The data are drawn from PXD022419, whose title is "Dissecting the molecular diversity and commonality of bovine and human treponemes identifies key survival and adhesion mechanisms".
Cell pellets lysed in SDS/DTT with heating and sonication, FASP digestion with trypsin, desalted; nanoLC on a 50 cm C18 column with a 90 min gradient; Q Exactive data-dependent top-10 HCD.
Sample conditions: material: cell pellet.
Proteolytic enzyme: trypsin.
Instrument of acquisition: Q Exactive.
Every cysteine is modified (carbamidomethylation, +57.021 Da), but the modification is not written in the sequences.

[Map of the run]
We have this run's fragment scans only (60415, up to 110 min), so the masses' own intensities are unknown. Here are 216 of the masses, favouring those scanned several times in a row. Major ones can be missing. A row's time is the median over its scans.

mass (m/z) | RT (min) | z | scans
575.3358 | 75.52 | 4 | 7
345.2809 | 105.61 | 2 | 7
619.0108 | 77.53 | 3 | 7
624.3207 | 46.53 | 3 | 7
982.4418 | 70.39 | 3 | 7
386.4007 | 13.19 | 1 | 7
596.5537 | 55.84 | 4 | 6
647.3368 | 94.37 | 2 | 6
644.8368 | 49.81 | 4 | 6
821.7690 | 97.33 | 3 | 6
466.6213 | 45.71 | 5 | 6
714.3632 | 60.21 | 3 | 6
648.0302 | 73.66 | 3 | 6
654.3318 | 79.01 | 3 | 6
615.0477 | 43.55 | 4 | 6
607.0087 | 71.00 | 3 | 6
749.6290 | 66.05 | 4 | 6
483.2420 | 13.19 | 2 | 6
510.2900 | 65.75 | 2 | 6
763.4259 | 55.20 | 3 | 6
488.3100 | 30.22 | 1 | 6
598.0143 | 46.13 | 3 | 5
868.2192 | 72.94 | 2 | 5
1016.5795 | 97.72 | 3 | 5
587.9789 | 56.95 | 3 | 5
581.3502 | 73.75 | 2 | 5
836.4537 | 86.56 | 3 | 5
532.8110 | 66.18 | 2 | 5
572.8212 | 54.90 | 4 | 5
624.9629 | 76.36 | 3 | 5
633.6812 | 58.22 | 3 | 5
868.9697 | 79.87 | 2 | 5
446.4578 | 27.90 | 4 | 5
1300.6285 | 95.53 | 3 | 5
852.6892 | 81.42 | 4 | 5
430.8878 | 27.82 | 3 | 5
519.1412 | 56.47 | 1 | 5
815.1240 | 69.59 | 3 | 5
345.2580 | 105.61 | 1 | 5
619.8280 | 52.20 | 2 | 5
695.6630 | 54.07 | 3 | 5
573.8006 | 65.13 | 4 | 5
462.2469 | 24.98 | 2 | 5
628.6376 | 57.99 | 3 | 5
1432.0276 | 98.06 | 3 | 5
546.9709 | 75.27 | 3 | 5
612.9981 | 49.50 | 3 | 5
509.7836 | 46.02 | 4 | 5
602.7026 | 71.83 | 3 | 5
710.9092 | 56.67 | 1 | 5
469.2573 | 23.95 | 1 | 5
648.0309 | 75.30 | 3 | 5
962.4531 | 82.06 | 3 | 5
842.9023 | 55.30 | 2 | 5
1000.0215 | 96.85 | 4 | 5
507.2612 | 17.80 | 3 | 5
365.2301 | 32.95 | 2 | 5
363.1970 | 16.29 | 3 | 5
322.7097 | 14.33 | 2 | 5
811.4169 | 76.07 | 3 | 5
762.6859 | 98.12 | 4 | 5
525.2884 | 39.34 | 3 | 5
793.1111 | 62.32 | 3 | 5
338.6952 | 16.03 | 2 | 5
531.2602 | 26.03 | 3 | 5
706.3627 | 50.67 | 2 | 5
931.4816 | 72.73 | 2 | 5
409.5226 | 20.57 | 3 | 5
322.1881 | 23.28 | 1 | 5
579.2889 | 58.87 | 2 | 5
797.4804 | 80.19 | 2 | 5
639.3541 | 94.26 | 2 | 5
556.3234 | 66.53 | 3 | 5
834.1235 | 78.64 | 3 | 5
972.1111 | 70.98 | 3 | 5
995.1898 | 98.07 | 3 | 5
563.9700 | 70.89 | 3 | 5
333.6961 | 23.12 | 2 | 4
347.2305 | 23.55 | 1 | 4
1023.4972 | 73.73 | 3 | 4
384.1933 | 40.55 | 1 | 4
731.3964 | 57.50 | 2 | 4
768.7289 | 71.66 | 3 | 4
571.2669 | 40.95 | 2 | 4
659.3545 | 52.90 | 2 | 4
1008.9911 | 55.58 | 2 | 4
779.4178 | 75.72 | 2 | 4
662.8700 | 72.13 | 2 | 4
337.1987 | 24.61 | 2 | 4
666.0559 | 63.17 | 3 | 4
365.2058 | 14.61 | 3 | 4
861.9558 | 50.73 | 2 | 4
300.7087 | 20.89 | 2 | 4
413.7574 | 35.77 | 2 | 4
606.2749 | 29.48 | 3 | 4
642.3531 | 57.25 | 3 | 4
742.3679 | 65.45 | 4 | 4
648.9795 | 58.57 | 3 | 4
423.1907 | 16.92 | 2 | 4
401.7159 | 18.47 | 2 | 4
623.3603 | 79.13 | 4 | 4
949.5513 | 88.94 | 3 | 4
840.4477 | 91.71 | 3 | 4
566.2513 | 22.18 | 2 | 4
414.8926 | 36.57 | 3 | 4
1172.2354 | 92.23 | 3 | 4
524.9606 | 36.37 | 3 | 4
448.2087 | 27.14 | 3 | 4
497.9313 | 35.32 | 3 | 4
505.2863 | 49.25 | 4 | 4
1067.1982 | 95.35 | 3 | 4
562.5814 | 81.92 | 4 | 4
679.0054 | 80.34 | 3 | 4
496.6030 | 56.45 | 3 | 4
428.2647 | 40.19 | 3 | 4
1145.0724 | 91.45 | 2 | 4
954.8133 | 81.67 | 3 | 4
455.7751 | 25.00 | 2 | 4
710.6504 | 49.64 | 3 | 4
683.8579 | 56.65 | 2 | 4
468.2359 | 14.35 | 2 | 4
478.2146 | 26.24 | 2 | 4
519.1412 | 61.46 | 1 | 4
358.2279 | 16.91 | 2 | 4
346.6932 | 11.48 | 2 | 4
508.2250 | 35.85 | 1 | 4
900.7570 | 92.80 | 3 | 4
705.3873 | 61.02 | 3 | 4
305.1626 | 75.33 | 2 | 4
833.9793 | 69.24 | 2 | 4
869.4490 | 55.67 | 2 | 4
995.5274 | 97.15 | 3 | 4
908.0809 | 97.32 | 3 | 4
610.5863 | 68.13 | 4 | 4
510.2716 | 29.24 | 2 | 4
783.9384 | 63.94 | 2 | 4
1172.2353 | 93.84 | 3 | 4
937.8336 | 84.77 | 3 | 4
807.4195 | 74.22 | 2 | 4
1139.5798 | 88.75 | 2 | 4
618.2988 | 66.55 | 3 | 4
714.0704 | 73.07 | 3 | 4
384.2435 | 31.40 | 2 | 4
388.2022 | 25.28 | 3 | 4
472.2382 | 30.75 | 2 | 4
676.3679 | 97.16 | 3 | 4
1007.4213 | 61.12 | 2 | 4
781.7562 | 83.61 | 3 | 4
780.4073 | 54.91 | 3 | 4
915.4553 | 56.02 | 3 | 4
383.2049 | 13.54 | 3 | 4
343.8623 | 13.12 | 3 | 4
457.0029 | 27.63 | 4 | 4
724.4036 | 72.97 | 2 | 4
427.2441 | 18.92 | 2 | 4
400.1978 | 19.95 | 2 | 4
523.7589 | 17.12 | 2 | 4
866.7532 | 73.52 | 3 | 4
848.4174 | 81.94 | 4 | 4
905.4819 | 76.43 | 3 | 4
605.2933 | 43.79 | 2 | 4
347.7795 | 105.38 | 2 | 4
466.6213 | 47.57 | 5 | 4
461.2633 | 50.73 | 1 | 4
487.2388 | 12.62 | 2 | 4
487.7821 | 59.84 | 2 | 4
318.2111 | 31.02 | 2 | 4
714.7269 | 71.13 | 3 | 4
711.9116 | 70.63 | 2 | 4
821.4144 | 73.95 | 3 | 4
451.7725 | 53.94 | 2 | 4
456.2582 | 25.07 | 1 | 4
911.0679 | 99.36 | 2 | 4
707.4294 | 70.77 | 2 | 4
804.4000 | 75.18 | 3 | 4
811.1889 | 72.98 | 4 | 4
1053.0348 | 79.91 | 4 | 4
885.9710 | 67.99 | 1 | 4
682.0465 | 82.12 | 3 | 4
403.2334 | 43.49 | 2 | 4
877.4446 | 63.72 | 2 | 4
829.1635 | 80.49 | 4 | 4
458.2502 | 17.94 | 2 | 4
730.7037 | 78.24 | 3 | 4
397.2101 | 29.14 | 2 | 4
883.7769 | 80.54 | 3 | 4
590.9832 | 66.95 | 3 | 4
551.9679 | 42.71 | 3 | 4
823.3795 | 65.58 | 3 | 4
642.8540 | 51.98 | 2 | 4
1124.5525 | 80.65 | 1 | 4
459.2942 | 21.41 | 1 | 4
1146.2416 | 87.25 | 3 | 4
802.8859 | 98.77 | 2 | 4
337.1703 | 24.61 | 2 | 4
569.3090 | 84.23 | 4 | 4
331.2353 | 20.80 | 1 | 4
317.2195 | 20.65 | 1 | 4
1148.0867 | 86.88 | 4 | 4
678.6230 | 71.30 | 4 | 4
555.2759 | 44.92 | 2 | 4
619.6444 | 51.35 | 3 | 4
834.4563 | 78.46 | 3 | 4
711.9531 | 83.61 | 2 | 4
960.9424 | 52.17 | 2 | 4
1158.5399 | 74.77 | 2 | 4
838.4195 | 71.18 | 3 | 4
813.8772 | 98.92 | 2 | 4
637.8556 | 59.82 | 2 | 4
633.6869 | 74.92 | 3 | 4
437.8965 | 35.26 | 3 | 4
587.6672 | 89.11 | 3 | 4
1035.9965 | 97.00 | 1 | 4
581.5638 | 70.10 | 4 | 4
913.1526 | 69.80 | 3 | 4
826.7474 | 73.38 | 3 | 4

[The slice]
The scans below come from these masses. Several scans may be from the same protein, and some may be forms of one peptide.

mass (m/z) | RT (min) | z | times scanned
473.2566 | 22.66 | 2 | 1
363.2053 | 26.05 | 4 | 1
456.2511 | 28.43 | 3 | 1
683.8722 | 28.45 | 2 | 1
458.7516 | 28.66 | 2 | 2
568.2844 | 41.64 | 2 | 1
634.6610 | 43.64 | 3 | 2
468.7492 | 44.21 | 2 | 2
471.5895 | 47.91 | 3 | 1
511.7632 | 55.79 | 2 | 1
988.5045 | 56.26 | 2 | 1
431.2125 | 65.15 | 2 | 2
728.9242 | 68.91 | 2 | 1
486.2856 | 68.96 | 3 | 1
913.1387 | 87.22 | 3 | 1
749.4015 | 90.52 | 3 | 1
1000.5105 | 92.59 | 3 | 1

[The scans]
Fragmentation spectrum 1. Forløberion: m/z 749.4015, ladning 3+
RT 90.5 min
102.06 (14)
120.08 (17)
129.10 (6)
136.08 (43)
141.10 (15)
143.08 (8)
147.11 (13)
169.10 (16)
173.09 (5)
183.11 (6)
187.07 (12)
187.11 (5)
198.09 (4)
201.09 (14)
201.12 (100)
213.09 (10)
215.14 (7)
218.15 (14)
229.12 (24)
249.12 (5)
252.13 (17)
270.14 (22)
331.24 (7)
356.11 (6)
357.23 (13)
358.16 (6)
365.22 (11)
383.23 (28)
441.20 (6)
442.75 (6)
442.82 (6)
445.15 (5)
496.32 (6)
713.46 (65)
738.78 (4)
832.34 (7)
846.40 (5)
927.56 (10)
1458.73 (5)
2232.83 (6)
Peptide call: DLETFLSLAAEEDVPATLIAK [90%]
Protein: Phosphoribosylformylglycinamidine synthase (FUT82_14720, A0AAE6M7T7, Treponema phagedenis)
Fragment annotation: 102.06 (immonium E) | 120.08 (immonium F) | 129.10 (y1-H2O) | 141.10 (internal PA-CO) | 143.08 (internal AA) | 147.11 (y1) | 169.10 (internal PA) | 173.09 (internal AT) | 201.09 (internal AE) | 201.12 (a2) | 215.14 (internal TL) | 218.15 (y2) | 229.12 (b2) | 249.12 (internal TF) | 252.13 (internal PAT-H2O) | 270.14 (internal PAT) | 331.24 (y3) | 357.23 (y7++) | 358.16 (b3) | 383.23 (internal PATL) | 441.20 (b4-H2O) | 496.32 (internal PATLI) | 713.46 (y7) | 927.56 (y9)

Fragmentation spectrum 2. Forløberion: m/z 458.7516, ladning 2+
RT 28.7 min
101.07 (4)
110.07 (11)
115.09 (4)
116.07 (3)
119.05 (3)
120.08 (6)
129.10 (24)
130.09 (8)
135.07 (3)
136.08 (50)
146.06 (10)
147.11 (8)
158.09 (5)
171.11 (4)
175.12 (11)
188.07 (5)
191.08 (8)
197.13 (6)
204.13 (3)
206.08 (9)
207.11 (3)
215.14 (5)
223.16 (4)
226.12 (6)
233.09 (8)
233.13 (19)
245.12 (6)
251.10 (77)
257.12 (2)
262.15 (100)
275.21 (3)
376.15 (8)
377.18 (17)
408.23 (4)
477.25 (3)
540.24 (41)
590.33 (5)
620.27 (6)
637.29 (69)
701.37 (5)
Peptide call: TPQLGMAAK [90%]
Protein: Phosphoribosylformylglycinamidine synthase (FUT82_14720, A0AAE6M7T7, Treponema phagedenis)
Fragment annotation: 101.07 (immonium Q) | 129.10 (y1-H2O) | 130.09 (y1-NH3) | 147.11 (y1) | 171.11 (a2) | 408.23 (y8++) | 477.25 (y5) | 590.33 (y6) | 701.37 (y7-NH3)
Likely co-fragmented peptide: DYPYDSR (2+), giving 175.12 (y1) | 262.15 (y2) | 376.15 (b3) | 377.18 (y3) | 540.24 (y4) | 637.29 (y5)

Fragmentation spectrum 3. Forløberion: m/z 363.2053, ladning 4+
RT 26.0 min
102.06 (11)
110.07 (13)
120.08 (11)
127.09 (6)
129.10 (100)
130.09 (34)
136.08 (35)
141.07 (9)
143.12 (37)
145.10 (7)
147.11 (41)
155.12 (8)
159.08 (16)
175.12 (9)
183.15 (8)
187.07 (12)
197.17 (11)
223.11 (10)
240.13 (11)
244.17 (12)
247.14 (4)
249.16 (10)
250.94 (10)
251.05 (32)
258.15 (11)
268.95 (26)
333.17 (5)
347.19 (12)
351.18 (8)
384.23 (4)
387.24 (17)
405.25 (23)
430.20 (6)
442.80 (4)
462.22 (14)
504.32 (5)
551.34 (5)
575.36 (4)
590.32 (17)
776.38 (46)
Peptide call: KYLVAVGEKDAEK [99%]
Protein: Small ribosomal subunit protein bS20 (rpsT, A0A0B7GX13, Treponema phagedenis)
Fragment annotation: 102.06 (immonium E) | 129.10 (y1-H2O) | 130.09 (y1-NH3) | 136.08 (immonium Y) | 147.11 (y1) | 159.08 (internal GE-CO) | 187.07 (internal GE) | 258.15 (y2-H2O) | 347.19 (y3) | 351.18 (y6-H2O++) | 387.24 (b3-H2O) | 405.25 (b3) | 430.20 (internal GEKD) | 462.22 (y4) | 504.32 (b4) | 575.36 (b5) | 590.32 (y5) | 776.38 (y7)

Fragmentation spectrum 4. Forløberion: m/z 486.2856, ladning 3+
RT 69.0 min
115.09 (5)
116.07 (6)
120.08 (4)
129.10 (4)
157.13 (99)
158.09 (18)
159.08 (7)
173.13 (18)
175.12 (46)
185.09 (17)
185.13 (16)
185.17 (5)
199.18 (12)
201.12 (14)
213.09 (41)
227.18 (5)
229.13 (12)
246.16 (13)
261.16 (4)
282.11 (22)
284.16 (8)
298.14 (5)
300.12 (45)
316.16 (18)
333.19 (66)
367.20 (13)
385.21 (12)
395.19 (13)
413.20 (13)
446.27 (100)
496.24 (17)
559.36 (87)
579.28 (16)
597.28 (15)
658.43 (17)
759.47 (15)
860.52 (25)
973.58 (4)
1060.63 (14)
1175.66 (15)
Peptide call: ALPDSLTTVLLSAR [99%]
Protein: V-type ATP synthase subunit I (atpI, A0A0B7GQ65, Treponema phagedenis)
Fragment annotation: 157.13 (a2) | 158.09 (y1-NH3) | 159.08 (internal SA) | 173.13 (internal SL-CO) | 175.12 (y1) | 185.09 (internal PD-CO) | 185.13 (b2) | 199.18 (internal LL-CO) | 201.12 (internal SL) | 213.09 (internal PD) | 227.18 (internal LL) | 229.13 (y2-NH3) | 246.16 (y2) | 282.11 (internal PDS-H2O) | 300.12 (internal PDS) | 316.16 (y3-NH3) | 333.19 (y3) | 413.20 (internal LPDS) | 446.27 (y4) | 559.36 (y5) | 658.43 (y6) | 759.47 (y7) | 860.52 (y8) | 1060.63 (y10) | 1175.66 (y11)

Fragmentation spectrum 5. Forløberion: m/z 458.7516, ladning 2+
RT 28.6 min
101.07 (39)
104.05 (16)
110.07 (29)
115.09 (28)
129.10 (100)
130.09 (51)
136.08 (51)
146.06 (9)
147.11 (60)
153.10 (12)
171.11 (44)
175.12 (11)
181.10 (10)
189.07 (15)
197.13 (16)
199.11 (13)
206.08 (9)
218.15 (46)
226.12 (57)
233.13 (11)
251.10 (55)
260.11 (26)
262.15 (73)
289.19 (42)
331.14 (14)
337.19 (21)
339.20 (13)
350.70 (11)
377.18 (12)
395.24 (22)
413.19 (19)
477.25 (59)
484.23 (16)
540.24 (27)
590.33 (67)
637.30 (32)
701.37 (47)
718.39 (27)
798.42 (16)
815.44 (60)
Same precursor as scan 2 and at about the same time. Recurring here: scan 2's y1, y5 and y6.
Peptide call: TPQLGMAAK [99%]
Protein: Phosphoribosylformylglycinamidine synthase (FUT82_14720, A0AAE6M7T7, Treponema phagedenis)
Fragment annotation: 101.07 (immonium Q) | 104.05 (immonium M) | 129.10 (y1-H2O) | 130.09 (y1-NH3) | 147.11 (y1) | 171.11 (a2) | 181.10 (b2-H2O) | 189.07 (internal GM) | 199.11 (b2) | 218.15 (y2) | 226.12 (internal PQ) | 260.11 (internal GMA) | 289.19 (y3) | 331.14 (internal GMAA) | 339.20 (internal PQL) | 477.25 (y5) | 590.33 (y6) | 701.37 (y7-NH3) | 718.39 (y7) | 798.42 (y8-NH3) | 815.44 (y8)

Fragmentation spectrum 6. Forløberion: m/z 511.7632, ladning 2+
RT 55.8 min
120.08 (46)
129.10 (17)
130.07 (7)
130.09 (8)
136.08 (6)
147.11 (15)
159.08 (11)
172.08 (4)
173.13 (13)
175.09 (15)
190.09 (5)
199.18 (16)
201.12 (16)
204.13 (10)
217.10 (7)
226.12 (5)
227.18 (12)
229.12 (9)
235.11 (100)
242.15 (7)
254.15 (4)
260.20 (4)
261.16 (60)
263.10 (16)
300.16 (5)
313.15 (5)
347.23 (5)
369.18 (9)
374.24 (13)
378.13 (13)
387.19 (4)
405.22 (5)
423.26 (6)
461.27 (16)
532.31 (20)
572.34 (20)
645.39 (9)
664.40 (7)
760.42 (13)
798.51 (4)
Peptide call: DFDLASIGGK [99%]
Protein: Phosphoribosylformylglycinamidine synthase (FUT82_14720, A0AAE6M7T7, Treponema phagedenis)
Fragment annotation: 120.08 (immonium F) | 129.10 (y1-H2O) | 130.09 (y1-NH3) | 147.11 (y1) | 159.08 (internal AS) | 173.13 (internal SI-CO) | 201.12 (internal SI) | 204.13 (y2) | 229.12 (internal DL) | 235.11 (a2) | 261.16 (y3) | 263.10 (b2) | 300.16 (internal DLA) | 374.24 (y4) | 378.13 (b3) | 387.19 (internal DLAS) | 461.27 (y5) | 532.31 (y6) | 645.39 (y7) | 760.42 (y8)

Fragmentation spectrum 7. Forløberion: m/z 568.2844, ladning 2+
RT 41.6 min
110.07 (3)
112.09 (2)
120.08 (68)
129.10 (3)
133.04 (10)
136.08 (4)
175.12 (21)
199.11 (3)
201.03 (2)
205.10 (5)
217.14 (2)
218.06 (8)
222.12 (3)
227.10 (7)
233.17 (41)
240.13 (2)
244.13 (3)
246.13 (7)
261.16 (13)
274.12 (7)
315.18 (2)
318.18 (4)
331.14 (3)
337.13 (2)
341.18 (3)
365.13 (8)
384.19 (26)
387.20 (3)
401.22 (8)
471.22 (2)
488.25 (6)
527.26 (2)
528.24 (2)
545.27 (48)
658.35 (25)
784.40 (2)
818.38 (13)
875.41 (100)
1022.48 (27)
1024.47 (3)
Peptide call: IFGCIGSPER [99%]
Protein: Phosphoribosylformylglycinamidine synthase (FUT82_14720, A0AAE6M7T7, Treponema phagedenis)
Fragment annotation: 112.09 (immonium R-NH3) | 120.08 (immonium F) | 133.04 (immonium C(cam)) | 175.12 (y1) | 199.11 (internal PE-CO) | 205.10 (internal FG) | 218.06 (internal GC) | 227.10 (internal PE) | 233.17 (a2) | 246.13 (internal CI-CO) | 261.16 (b2) | 274.12 (internal CI) | 318.18 (b3) | 331.14 (internal GCI) | 365.13 (internal FGC) | 384.19 (y3-NH3) | 401.22 (y3) | 471.22 (y4-NH3) | 488.25 (y4) | 527.26 (y5-H2O) | 528.24 (y5-NH3) | 545.27 (y5) | 658.35 (y6) | 818.38 (y7) | 875.41 (y8) | 1022.48 (y9)

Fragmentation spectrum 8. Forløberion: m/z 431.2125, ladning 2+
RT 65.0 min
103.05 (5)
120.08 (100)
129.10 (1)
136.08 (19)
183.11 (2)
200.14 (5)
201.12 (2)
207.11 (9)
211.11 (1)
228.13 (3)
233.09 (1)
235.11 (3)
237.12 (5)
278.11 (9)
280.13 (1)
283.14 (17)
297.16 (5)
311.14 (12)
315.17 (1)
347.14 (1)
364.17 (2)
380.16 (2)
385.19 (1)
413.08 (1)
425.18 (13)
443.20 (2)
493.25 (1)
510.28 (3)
Peptide call: FYNISFA [45%]; else none of these [55%]
Protein: Small ribosomal subunit protein bS20 (rpsT, A0A0B7GX13, Treponema phagedenis), if the peptide is right
Fragment annotation: 120.08 (immonium F) | 136.08 (immonium Y) | 183.11 (internal IS-H2O) | 200.14 (internal NI-CO) | 201.12 (internal IS) | 207.11 (internal SF-CO) | 228.13 (internal NI) | 235.11 (internal SF) | 237.12 (y2) | 278.11 (internal YN) | 283.14 (a2) | 297.16 (internal NIS-H2O) | 311.14 (b2) | 315.17 (internal NIS) | 425.18 (b3)

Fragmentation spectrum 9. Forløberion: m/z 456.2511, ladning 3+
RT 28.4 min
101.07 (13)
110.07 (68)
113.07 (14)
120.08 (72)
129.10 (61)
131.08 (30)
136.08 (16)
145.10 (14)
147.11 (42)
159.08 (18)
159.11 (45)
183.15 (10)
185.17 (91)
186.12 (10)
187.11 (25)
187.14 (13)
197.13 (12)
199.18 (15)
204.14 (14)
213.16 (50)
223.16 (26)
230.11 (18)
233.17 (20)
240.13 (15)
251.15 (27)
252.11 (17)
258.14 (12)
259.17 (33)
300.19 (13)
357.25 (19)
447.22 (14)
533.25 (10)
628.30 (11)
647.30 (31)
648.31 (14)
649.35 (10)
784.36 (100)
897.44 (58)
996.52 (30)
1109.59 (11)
Peptide call: ASVLVLHNEQEK [99%]
Protein: V-type ATP synthase subunit I (atpI, A0A0B7GQ65, Treponema phagedenis)
Fragment annotation: 101.07 (immonium Q) | 110.07 (immonium H) | 129.10 (y1-H2O) | 131.08 (a2) | 147.11 (y1) | 159.08 (b2) | 240.13 (b3-H2O) | 258.14 (b3) | 300.19 (internal SVL) | 533.25 (y4) | 647.30 (y5) | 784.36 (y6) | 897.44 (y7) | 996.52 (y8) | 1109.59 (y9)

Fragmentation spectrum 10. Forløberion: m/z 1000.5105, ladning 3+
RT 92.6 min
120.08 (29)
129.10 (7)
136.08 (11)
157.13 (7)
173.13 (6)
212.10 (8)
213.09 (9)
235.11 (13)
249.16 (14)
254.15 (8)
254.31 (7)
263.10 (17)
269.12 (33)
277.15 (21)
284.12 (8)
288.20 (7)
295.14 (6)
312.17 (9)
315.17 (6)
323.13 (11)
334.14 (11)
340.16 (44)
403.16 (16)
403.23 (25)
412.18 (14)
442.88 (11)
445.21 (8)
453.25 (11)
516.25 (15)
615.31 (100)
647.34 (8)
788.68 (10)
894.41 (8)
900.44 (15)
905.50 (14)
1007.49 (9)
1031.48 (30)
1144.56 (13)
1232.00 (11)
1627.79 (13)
Peptide call: DFASLLQDTDILALPNGAIMADVPDAQGK [90%]
Protein: Phosphoribosylformylglycinamidine synthase (FUT82_14720, A0AAE6M7T7, Treponema phagedenis)
Fragment annotation: 120.08 (immonium F) | 129.10 (y1-H2O) | 212.10 (internal PN) | 213.09 (internal PD) | 235.11 (a2) | 263.10 (b2) | 269.12 (internal PNG) | 284.12 (internal PDA) | 315.17 (y3-NH3) | 334.14 (b3) | 340.16 (internal PNGA) | 403.16 (b4-H2O) | 403.23 (y4) | 412.18 (internal PDAQ) | 453.25 (internal PNGAI) | 516.25 (y10++) | 615.31 (y6) | 647.34 (b6) | 900.44 (y9) | 1031.48 (y10) | 1144.56 (y11)

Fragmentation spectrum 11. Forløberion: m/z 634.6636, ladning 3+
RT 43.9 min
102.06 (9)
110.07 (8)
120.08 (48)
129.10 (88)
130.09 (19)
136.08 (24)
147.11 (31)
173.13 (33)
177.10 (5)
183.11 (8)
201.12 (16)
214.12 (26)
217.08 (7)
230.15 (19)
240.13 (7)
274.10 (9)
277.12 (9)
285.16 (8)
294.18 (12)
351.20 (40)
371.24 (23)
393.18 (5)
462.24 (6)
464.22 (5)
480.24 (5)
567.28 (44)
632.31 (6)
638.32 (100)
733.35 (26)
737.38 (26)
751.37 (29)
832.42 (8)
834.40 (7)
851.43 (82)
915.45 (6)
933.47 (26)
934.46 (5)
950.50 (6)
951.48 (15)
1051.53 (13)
Peptide call: TKFESGTVTVNVASEGFK selected as M+1 [90%]
Protein: Beta-galactosidase (lacZ, A0A0B7GXG2, Treponema phagedenis)
Fragment annotation: 102.06 (immonium E) | 120.08 (immonium F) | 129.10 (y1-H2O) | 130.09 (y1-NH3) | 147.11 (y1) | 173.13 (internal TV-CO) | 183.11 (internal TV-H2O) | 201.12 (internal TV) | 214.12 (internal VN) | 217.08 (internal ES) | 230.15 (b2) | 274.10 (internal ESG) | 277.12 (internal FE) | 285.16 (internal NVA) | 294.18 (y2) | 351.20 (y3) | 462.24 (y4-H2O) | 480.24 (y4) | 567.28 (y5) | 632.31 (b6-H2O) | 638.32 (y6) | 733.35 (b7-H2O) | 737.38 (y7) | 751.37 (b7) | 832.42 (b8-H2O) | 834.40 (y8-NH3) | 851.43 (y8) | 933.47 (b9-H2O) | 934.46 (b9-NH3) | 950.50 (y9) | 951.48 (b9) | 1051.53 (y10)

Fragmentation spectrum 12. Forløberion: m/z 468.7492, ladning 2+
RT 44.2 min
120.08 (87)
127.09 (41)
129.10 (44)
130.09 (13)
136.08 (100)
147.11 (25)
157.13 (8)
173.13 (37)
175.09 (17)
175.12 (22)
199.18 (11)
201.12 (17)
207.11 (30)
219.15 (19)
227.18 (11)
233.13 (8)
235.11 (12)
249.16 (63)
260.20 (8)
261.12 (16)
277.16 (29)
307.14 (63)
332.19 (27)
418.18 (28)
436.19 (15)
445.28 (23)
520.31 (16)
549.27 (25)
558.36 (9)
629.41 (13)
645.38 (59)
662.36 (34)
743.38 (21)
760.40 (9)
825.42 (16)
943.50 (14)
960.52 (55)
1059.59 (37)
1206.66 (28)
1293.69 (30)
Peptide call: AMDVPYIK [90%]
Protein: Phosphoribosylformylglycinamidine synthase (FUT82_14720, A0AAE6M7T7, Treponema phagedenis)
Fragment annotation: 129.10 (y1-H2O) | 130.09 (y1-NH3) | 136.08 (immonium Y) | 147.11 (y1) | 175.09 (a2) | 260.20 (y2) | 520.31 (y4)
Likely co-fragmented peptide: LSFVTVDSNLRR (3+), giving 175.12 (y1) | 201.12 (b2) | 645.38 (y5) | 760.40 (y6) | 960.52 (y8) | 1059.59 (y9) | 1206.66 (y10) | 1293.69 (y11)

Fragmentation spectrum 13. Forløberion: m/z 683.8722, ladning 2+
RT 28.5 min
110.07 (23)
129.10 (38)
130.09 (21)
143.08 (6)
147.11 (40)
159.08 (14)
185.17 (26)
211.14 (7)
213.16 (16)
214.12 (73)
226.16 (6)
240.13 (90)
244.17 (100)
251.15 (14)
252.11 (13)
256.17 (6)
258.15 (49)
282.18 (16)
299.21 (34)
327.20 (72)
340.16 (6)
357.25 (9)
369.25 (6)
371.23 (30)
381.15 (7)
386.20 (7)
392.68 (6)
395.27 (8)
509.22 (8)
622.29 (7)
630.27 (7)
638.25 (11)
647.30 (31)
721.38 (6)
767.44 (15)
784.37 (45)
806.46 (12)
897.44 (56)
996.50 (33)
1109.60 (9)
Same neutral mass as scan 9, at another charge and at about the same time. The peaks in common include scan 9's b2, b3, y1, y5, y7 and y9.
Peptide call: ASVLVLHNEQEK [99%]
Protein: V-type ATP synthase subunit I (atpI, A0A0B7GQ65, Treponema phagedenis)
Fragment annotation: 110.07 (immonium H) | 129.10 (y1-H2O) | 130.09 (y1-NH3) | 147.11 (y1) | 159.08 (b2) | 185.17 (internal VL-CO) | 213.16 (internal VL) | 240.13 (b3-H2O) | 251.15 (internal LH) | 252.11 (internal HN) | 258.15 (b3) | 371.23 (b4) | 381.15 (internal HNE) | 386.20 (y3-H2O) | 392.68 (y6++) | 630.27 (y5-NH3) | 647.30 (y5) | 897.44 (y7) | 1109.60 (y9)

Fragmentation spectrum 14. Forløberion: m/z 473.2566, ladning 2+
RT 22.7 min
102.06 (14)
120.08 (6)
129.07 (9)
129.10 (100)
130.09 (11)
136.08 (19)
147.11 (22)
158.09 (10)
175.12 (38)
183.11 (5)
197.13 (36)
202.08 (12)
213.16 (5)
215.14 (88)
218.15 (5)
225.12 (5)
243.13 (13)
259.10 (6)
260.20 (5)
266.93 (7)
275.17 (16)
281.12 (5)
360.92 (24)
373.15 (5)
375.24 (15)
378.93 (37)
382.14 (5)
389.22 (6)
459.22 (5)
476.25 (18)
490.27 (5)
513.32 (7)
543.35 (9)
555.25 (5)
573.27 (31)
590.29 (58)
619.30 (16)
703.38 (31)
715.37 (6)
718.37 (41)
Peptide call: ELLNSNGAK [99%]
Protein: Phosphoribosylformylglycinamidine synthase (FUT82_14720, A0AAE6M7T7, Treponema phagedenis)
Fragment annotation: 102.06 (a1) | 129.07 (internal GA) | 129.10 (y1-H2O) | 130.09 (y1-NH3) | 147.11 (y1) | 202.08 (internal NS) | 215.14 (a2) | 218.15 (y2) | 225.12 (b2-H2O) | 243.13 (b2) | 259.10 (internal SNG) | 275.17 (y3) | 373.15 (internal NSNG) | 389.22 (y4) | 459.22 (y5-NH3) | 476.25 (y5) | 573.27 (y6-NH3) | 590.29 (y6) | 703.38 (y7)

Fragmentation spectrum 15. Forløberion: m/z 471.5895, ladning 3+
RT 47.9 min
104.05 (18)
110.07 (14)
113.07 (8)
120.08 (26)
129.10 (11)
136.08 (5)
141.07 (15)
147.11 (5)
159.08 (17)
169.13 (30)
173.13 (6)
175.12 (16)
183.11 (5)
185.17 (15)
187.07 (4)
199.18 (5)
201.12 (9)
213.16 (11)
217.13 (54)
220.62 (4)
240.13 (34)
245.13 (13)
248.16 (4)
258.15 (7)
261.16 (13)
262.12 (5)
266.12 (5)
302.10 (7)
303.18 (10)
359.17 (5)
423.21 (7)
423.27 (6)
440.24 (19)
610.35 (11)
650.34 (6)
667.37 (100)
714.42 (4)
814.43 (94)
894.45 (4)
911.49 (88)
Peptide call: GTVLMPFGGIHQR [99%]
Protein: Phosphoribosylformylglycinamidine synthase (FUT82_14720, A0AAE6M7T7, Treponema phagedenis)
Fragment annotation: 104.05 (immonium M) | 110.07 (immonium H) | 120.08 (immonium F) | 141.07 (b2-H2O) | 159.08 (b2) | 173.13 (internal TV-CO) | 175.12 (y1) | 183.11 (internal TV-H2O) | 185.17 (internal VL-CO) | 201.12 (internal TV) | 213.16 (internal VL) | 217.13 (internal PF-CO) | 220.62 (y3++) | 240.13 (b3-H2O) | 245.13 (internal PF) | 258.15 (b3) | 262.12 (internal FGG) | 266.12 (internal HQ) | 303.18 (y2) | 359.17 (internal PFGG) | 423.21 (y3-NH3) | 440.24 (y3) | 610.35 (y5) | 650.34 (y6-NH3) | 667.37 (y6) | 814.43 (y7) | 894.45 (y8-NH3) | 911.49 (y8)

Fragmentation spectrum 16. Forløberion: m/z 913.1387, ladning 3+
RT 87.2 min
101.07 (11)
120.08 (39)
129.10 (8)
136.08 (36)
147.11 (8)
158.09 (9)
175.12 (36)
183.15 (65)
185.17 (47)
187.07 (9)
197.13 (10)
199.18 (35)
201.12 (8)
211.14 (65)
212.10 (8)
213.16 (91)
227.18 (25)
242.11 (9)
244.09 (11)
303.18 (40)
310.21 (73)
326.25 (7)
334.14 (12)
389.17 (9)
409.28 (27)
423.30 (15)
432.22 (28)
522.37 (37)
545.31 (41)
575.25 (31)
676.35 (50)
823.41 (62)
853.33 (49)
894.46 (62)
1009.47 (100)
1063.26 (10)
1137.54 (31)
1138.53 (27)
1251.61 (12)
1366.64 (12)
Peptide call: VLIPIVPGSFGEYDLQDAFMLEGAR [98%]
Protein: Phosphoribosylformylglycinamidine synthase (FUT82_14720, A0AAE6M7T7, Treponema phagedenis)
Fragment annotation: 101.07 (immonium Q) | 120.08 (immonium F) | 136.08 (immonium Y) | 158.09 (y1-NH3) | 175.12 (y1) | 183.15 (internal IP-CO) | 185.17 (a2) | 187.07 (internal GE) | 197.13 (internal VP) | 199.18 (internal LI-CO) | 211.14 (internal IP) | 213.16 (b2) | 227.18 (internal LI) | 242.11 (internal PGS) | 244.09 (internal QD) | 303.18 (y3) | 310.21 (internal PIV) | 326.25 (b3) | 334.14 (internal FGE) | 423.30 (b4) | 432.22 (y4) | 545.31 (y5) | 575.25 (internal PGSFGE) | 676.35 (y6) | 823.41 (y7) | 894.46 (y8) | 1137.54 (y10)

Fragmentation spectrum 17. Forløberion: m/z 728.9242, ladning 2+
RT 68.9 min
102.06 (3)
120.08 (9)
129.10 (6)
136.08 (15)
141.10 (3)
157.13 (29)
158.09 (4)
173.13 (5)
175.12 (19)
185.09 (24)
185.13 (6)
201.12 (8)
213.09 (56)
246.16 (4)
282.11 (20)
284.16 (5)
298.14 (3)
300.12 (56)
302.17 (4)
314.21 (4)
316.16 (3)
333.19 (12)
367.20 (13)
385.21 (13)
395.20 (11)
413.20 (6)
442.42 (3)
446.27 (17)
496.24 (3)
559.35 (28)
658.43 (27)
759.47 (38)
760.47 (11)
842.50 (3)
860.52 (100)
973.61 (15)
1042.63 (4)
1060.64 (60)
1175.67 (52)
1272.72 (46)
Same neutral mass as scan 4, in a different charge state and at about the same time. Shared peaks include that scan's y3, y4, y5, y6, y7, y8, y10 and y11.
Peptide call: ALPDSLTTVLLSAR [99%]
Protein: V-type ATP synthase subunit I (atpI, A0A0B7GQ65, Treponema phagedenis)
Fragment annotation: 157.13 (a2) | 158.09 (y1-NH3) | 173.13 (internal SL-CO) | 175.12 (y1) | 185.09 (internal PD-CO) | 185.13 (b2) | 201.12 (internal SL) | 213.09 (internal PD) | 246.16 (y2) | 282.11 (internal PDS-H2O) | 284.16 (internal SLT-H2O) | 300.12 (internal PDS) | 302.17 (internal SLT) | 314.21 (internal TVL) | 316.16 (y3-NH3) | 333.19 (y3) | 413.20 (internal LPDS) | 446.27 (y4) | 559.35 (y5) | 658.43 (y6) | 759.47 (y7) | 842.50 (y8-H2O) | 860.52 (y8) | 973.61 (y9) | 1042.63 (y10-H2O) | 1060.64 (y10) | 1175.67 (y11) | 1272.72 (y12)

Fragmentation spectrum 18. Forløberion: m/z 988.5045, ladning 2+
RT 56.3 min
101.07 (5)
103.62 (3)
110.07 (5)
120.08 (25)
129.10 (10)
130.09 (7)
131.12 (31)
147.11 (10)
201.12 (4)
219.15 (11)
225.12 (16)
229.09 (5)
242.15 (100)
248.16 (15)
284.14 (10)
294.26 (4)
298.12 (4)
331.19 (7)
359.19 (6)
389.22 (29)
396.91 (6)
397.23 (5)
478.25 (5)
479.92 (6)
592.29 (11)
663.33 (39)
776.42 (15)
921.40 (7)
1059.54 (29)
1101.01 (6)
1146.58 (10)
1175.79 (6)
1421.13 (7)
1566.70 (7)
Peptide call: IQFVNNNSPWLANTETK [99%]
Protein: Phosphoribosylformylglycinamidine synthase (FUT82_14720, A0AAE6M7T7, Treponema phagedenis)
Fragment annotation: 101.07 (immonium Q) | 120.08 (immonium F) | 129.10 (y1-H2O) | 130.09 (y1-NH3) | 147.11 (y1) | 225.12 (b2-NH3) | 229.09 (internal NN) | 242.15 (b2) | 248.16 (y2) | 284.14 (internal PW) | 359.19 (y3-H2O) | 389.22 (b3) | 397.23 (internal PWL) | 478.25 (y4) | 592.29 (y5) | 663.33 (y6) | 776.42 (y7) | 1059.54 (y9) | 1146.58 (y10)

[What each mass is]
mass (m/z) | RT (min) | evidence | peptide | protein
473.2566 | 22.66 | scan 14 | ELLNSNGAK | Phosphoribosylformylglycinamidine synthase (A0AAE6M7T7)
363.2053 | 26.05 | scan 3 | KYLVAVGEKDAEK | rpsT
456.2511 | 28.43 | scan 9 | ASVLVLHNEQEK | atpI
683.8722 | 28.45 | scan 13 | ASVLVLHNEQEK | atpI
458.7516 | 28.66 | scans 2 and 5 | TPQLGMAAK | Phosphoribosylformylglycinamidine synthase (A0AAE6M7T7)
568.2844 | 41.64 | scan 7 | IFGCIGSPER | Phosphoribosylformylglycinamidine synthase (A0AAE6M7T7)
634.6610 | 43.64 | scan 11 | TKFESGTVTVNVASEGFK selected as M+1 | lacZ
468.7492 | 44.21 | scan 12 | AMDVPYIK | Phosphoribosylformylglycinamidine synthase (A0AAE6M7T7)
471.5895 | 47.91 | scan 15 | GTVLMPFGGIHQR | Phosphoribosylformylglycinamidine synthase (A0AAE6M7T7)
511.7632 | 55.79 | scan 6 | DFDLASIGGK | Phosphoribosylformylglycinamidine synthase (A0AAE6M7T7)
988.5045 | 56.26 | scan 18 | IQFVNNNSPWLANTETK | Phosphoribosylformylglycinamidine synthase (A0AAE6M7T7)
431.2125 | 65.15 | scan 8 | FYNISFA (only a guess) | rpsT, if the peptide is right
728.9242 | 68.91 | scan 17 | ALPDSLTTVLLSAR | atpI
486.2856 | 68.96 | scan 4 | ALPDSLTTVLLSAR | atpI
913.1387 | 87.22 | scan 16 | VLIPIVPGSFGEYDLQDAFMLEGAR | Phosphoribosylformylglycinamidine synthase (A0AAE6M7T7)
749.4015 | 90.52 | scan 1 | DLETFLSLAAEEDVPATLIAK | Phosphoribosylformylglycinamidine synthase (A0AAE6M7T7)
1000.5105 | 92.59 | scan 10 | DFASLLQDTDILALPNGAIMADVPDAQGK | Phosphoribosylformylglycinamidine synthase (A0AAE6M7T7)

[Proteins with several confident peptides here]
- Scans 1, 2, 5, 6, 7, 10, 12, 14, 15, 16 and 18: 10 peptides of Phosphoribosylformylglycinamidine synthase (FUT82_14720, A0AAE6M7T7, Treponema phagedenis). These scans cover residues 551-571, 593-601, 656-677, 762-771, 974-998, 1018-1046, 1115-1131, 1184-1193 and 1205-1212 of its 1217 residues.
- Scans 4, 9, 13 and 17: 2 peptides of V-type ATP synthase subunit I (atpI, A0A0B7GQ65, Treponema phagedenis). These scans cover residues 8-19 and 145-158 of its 621 residues.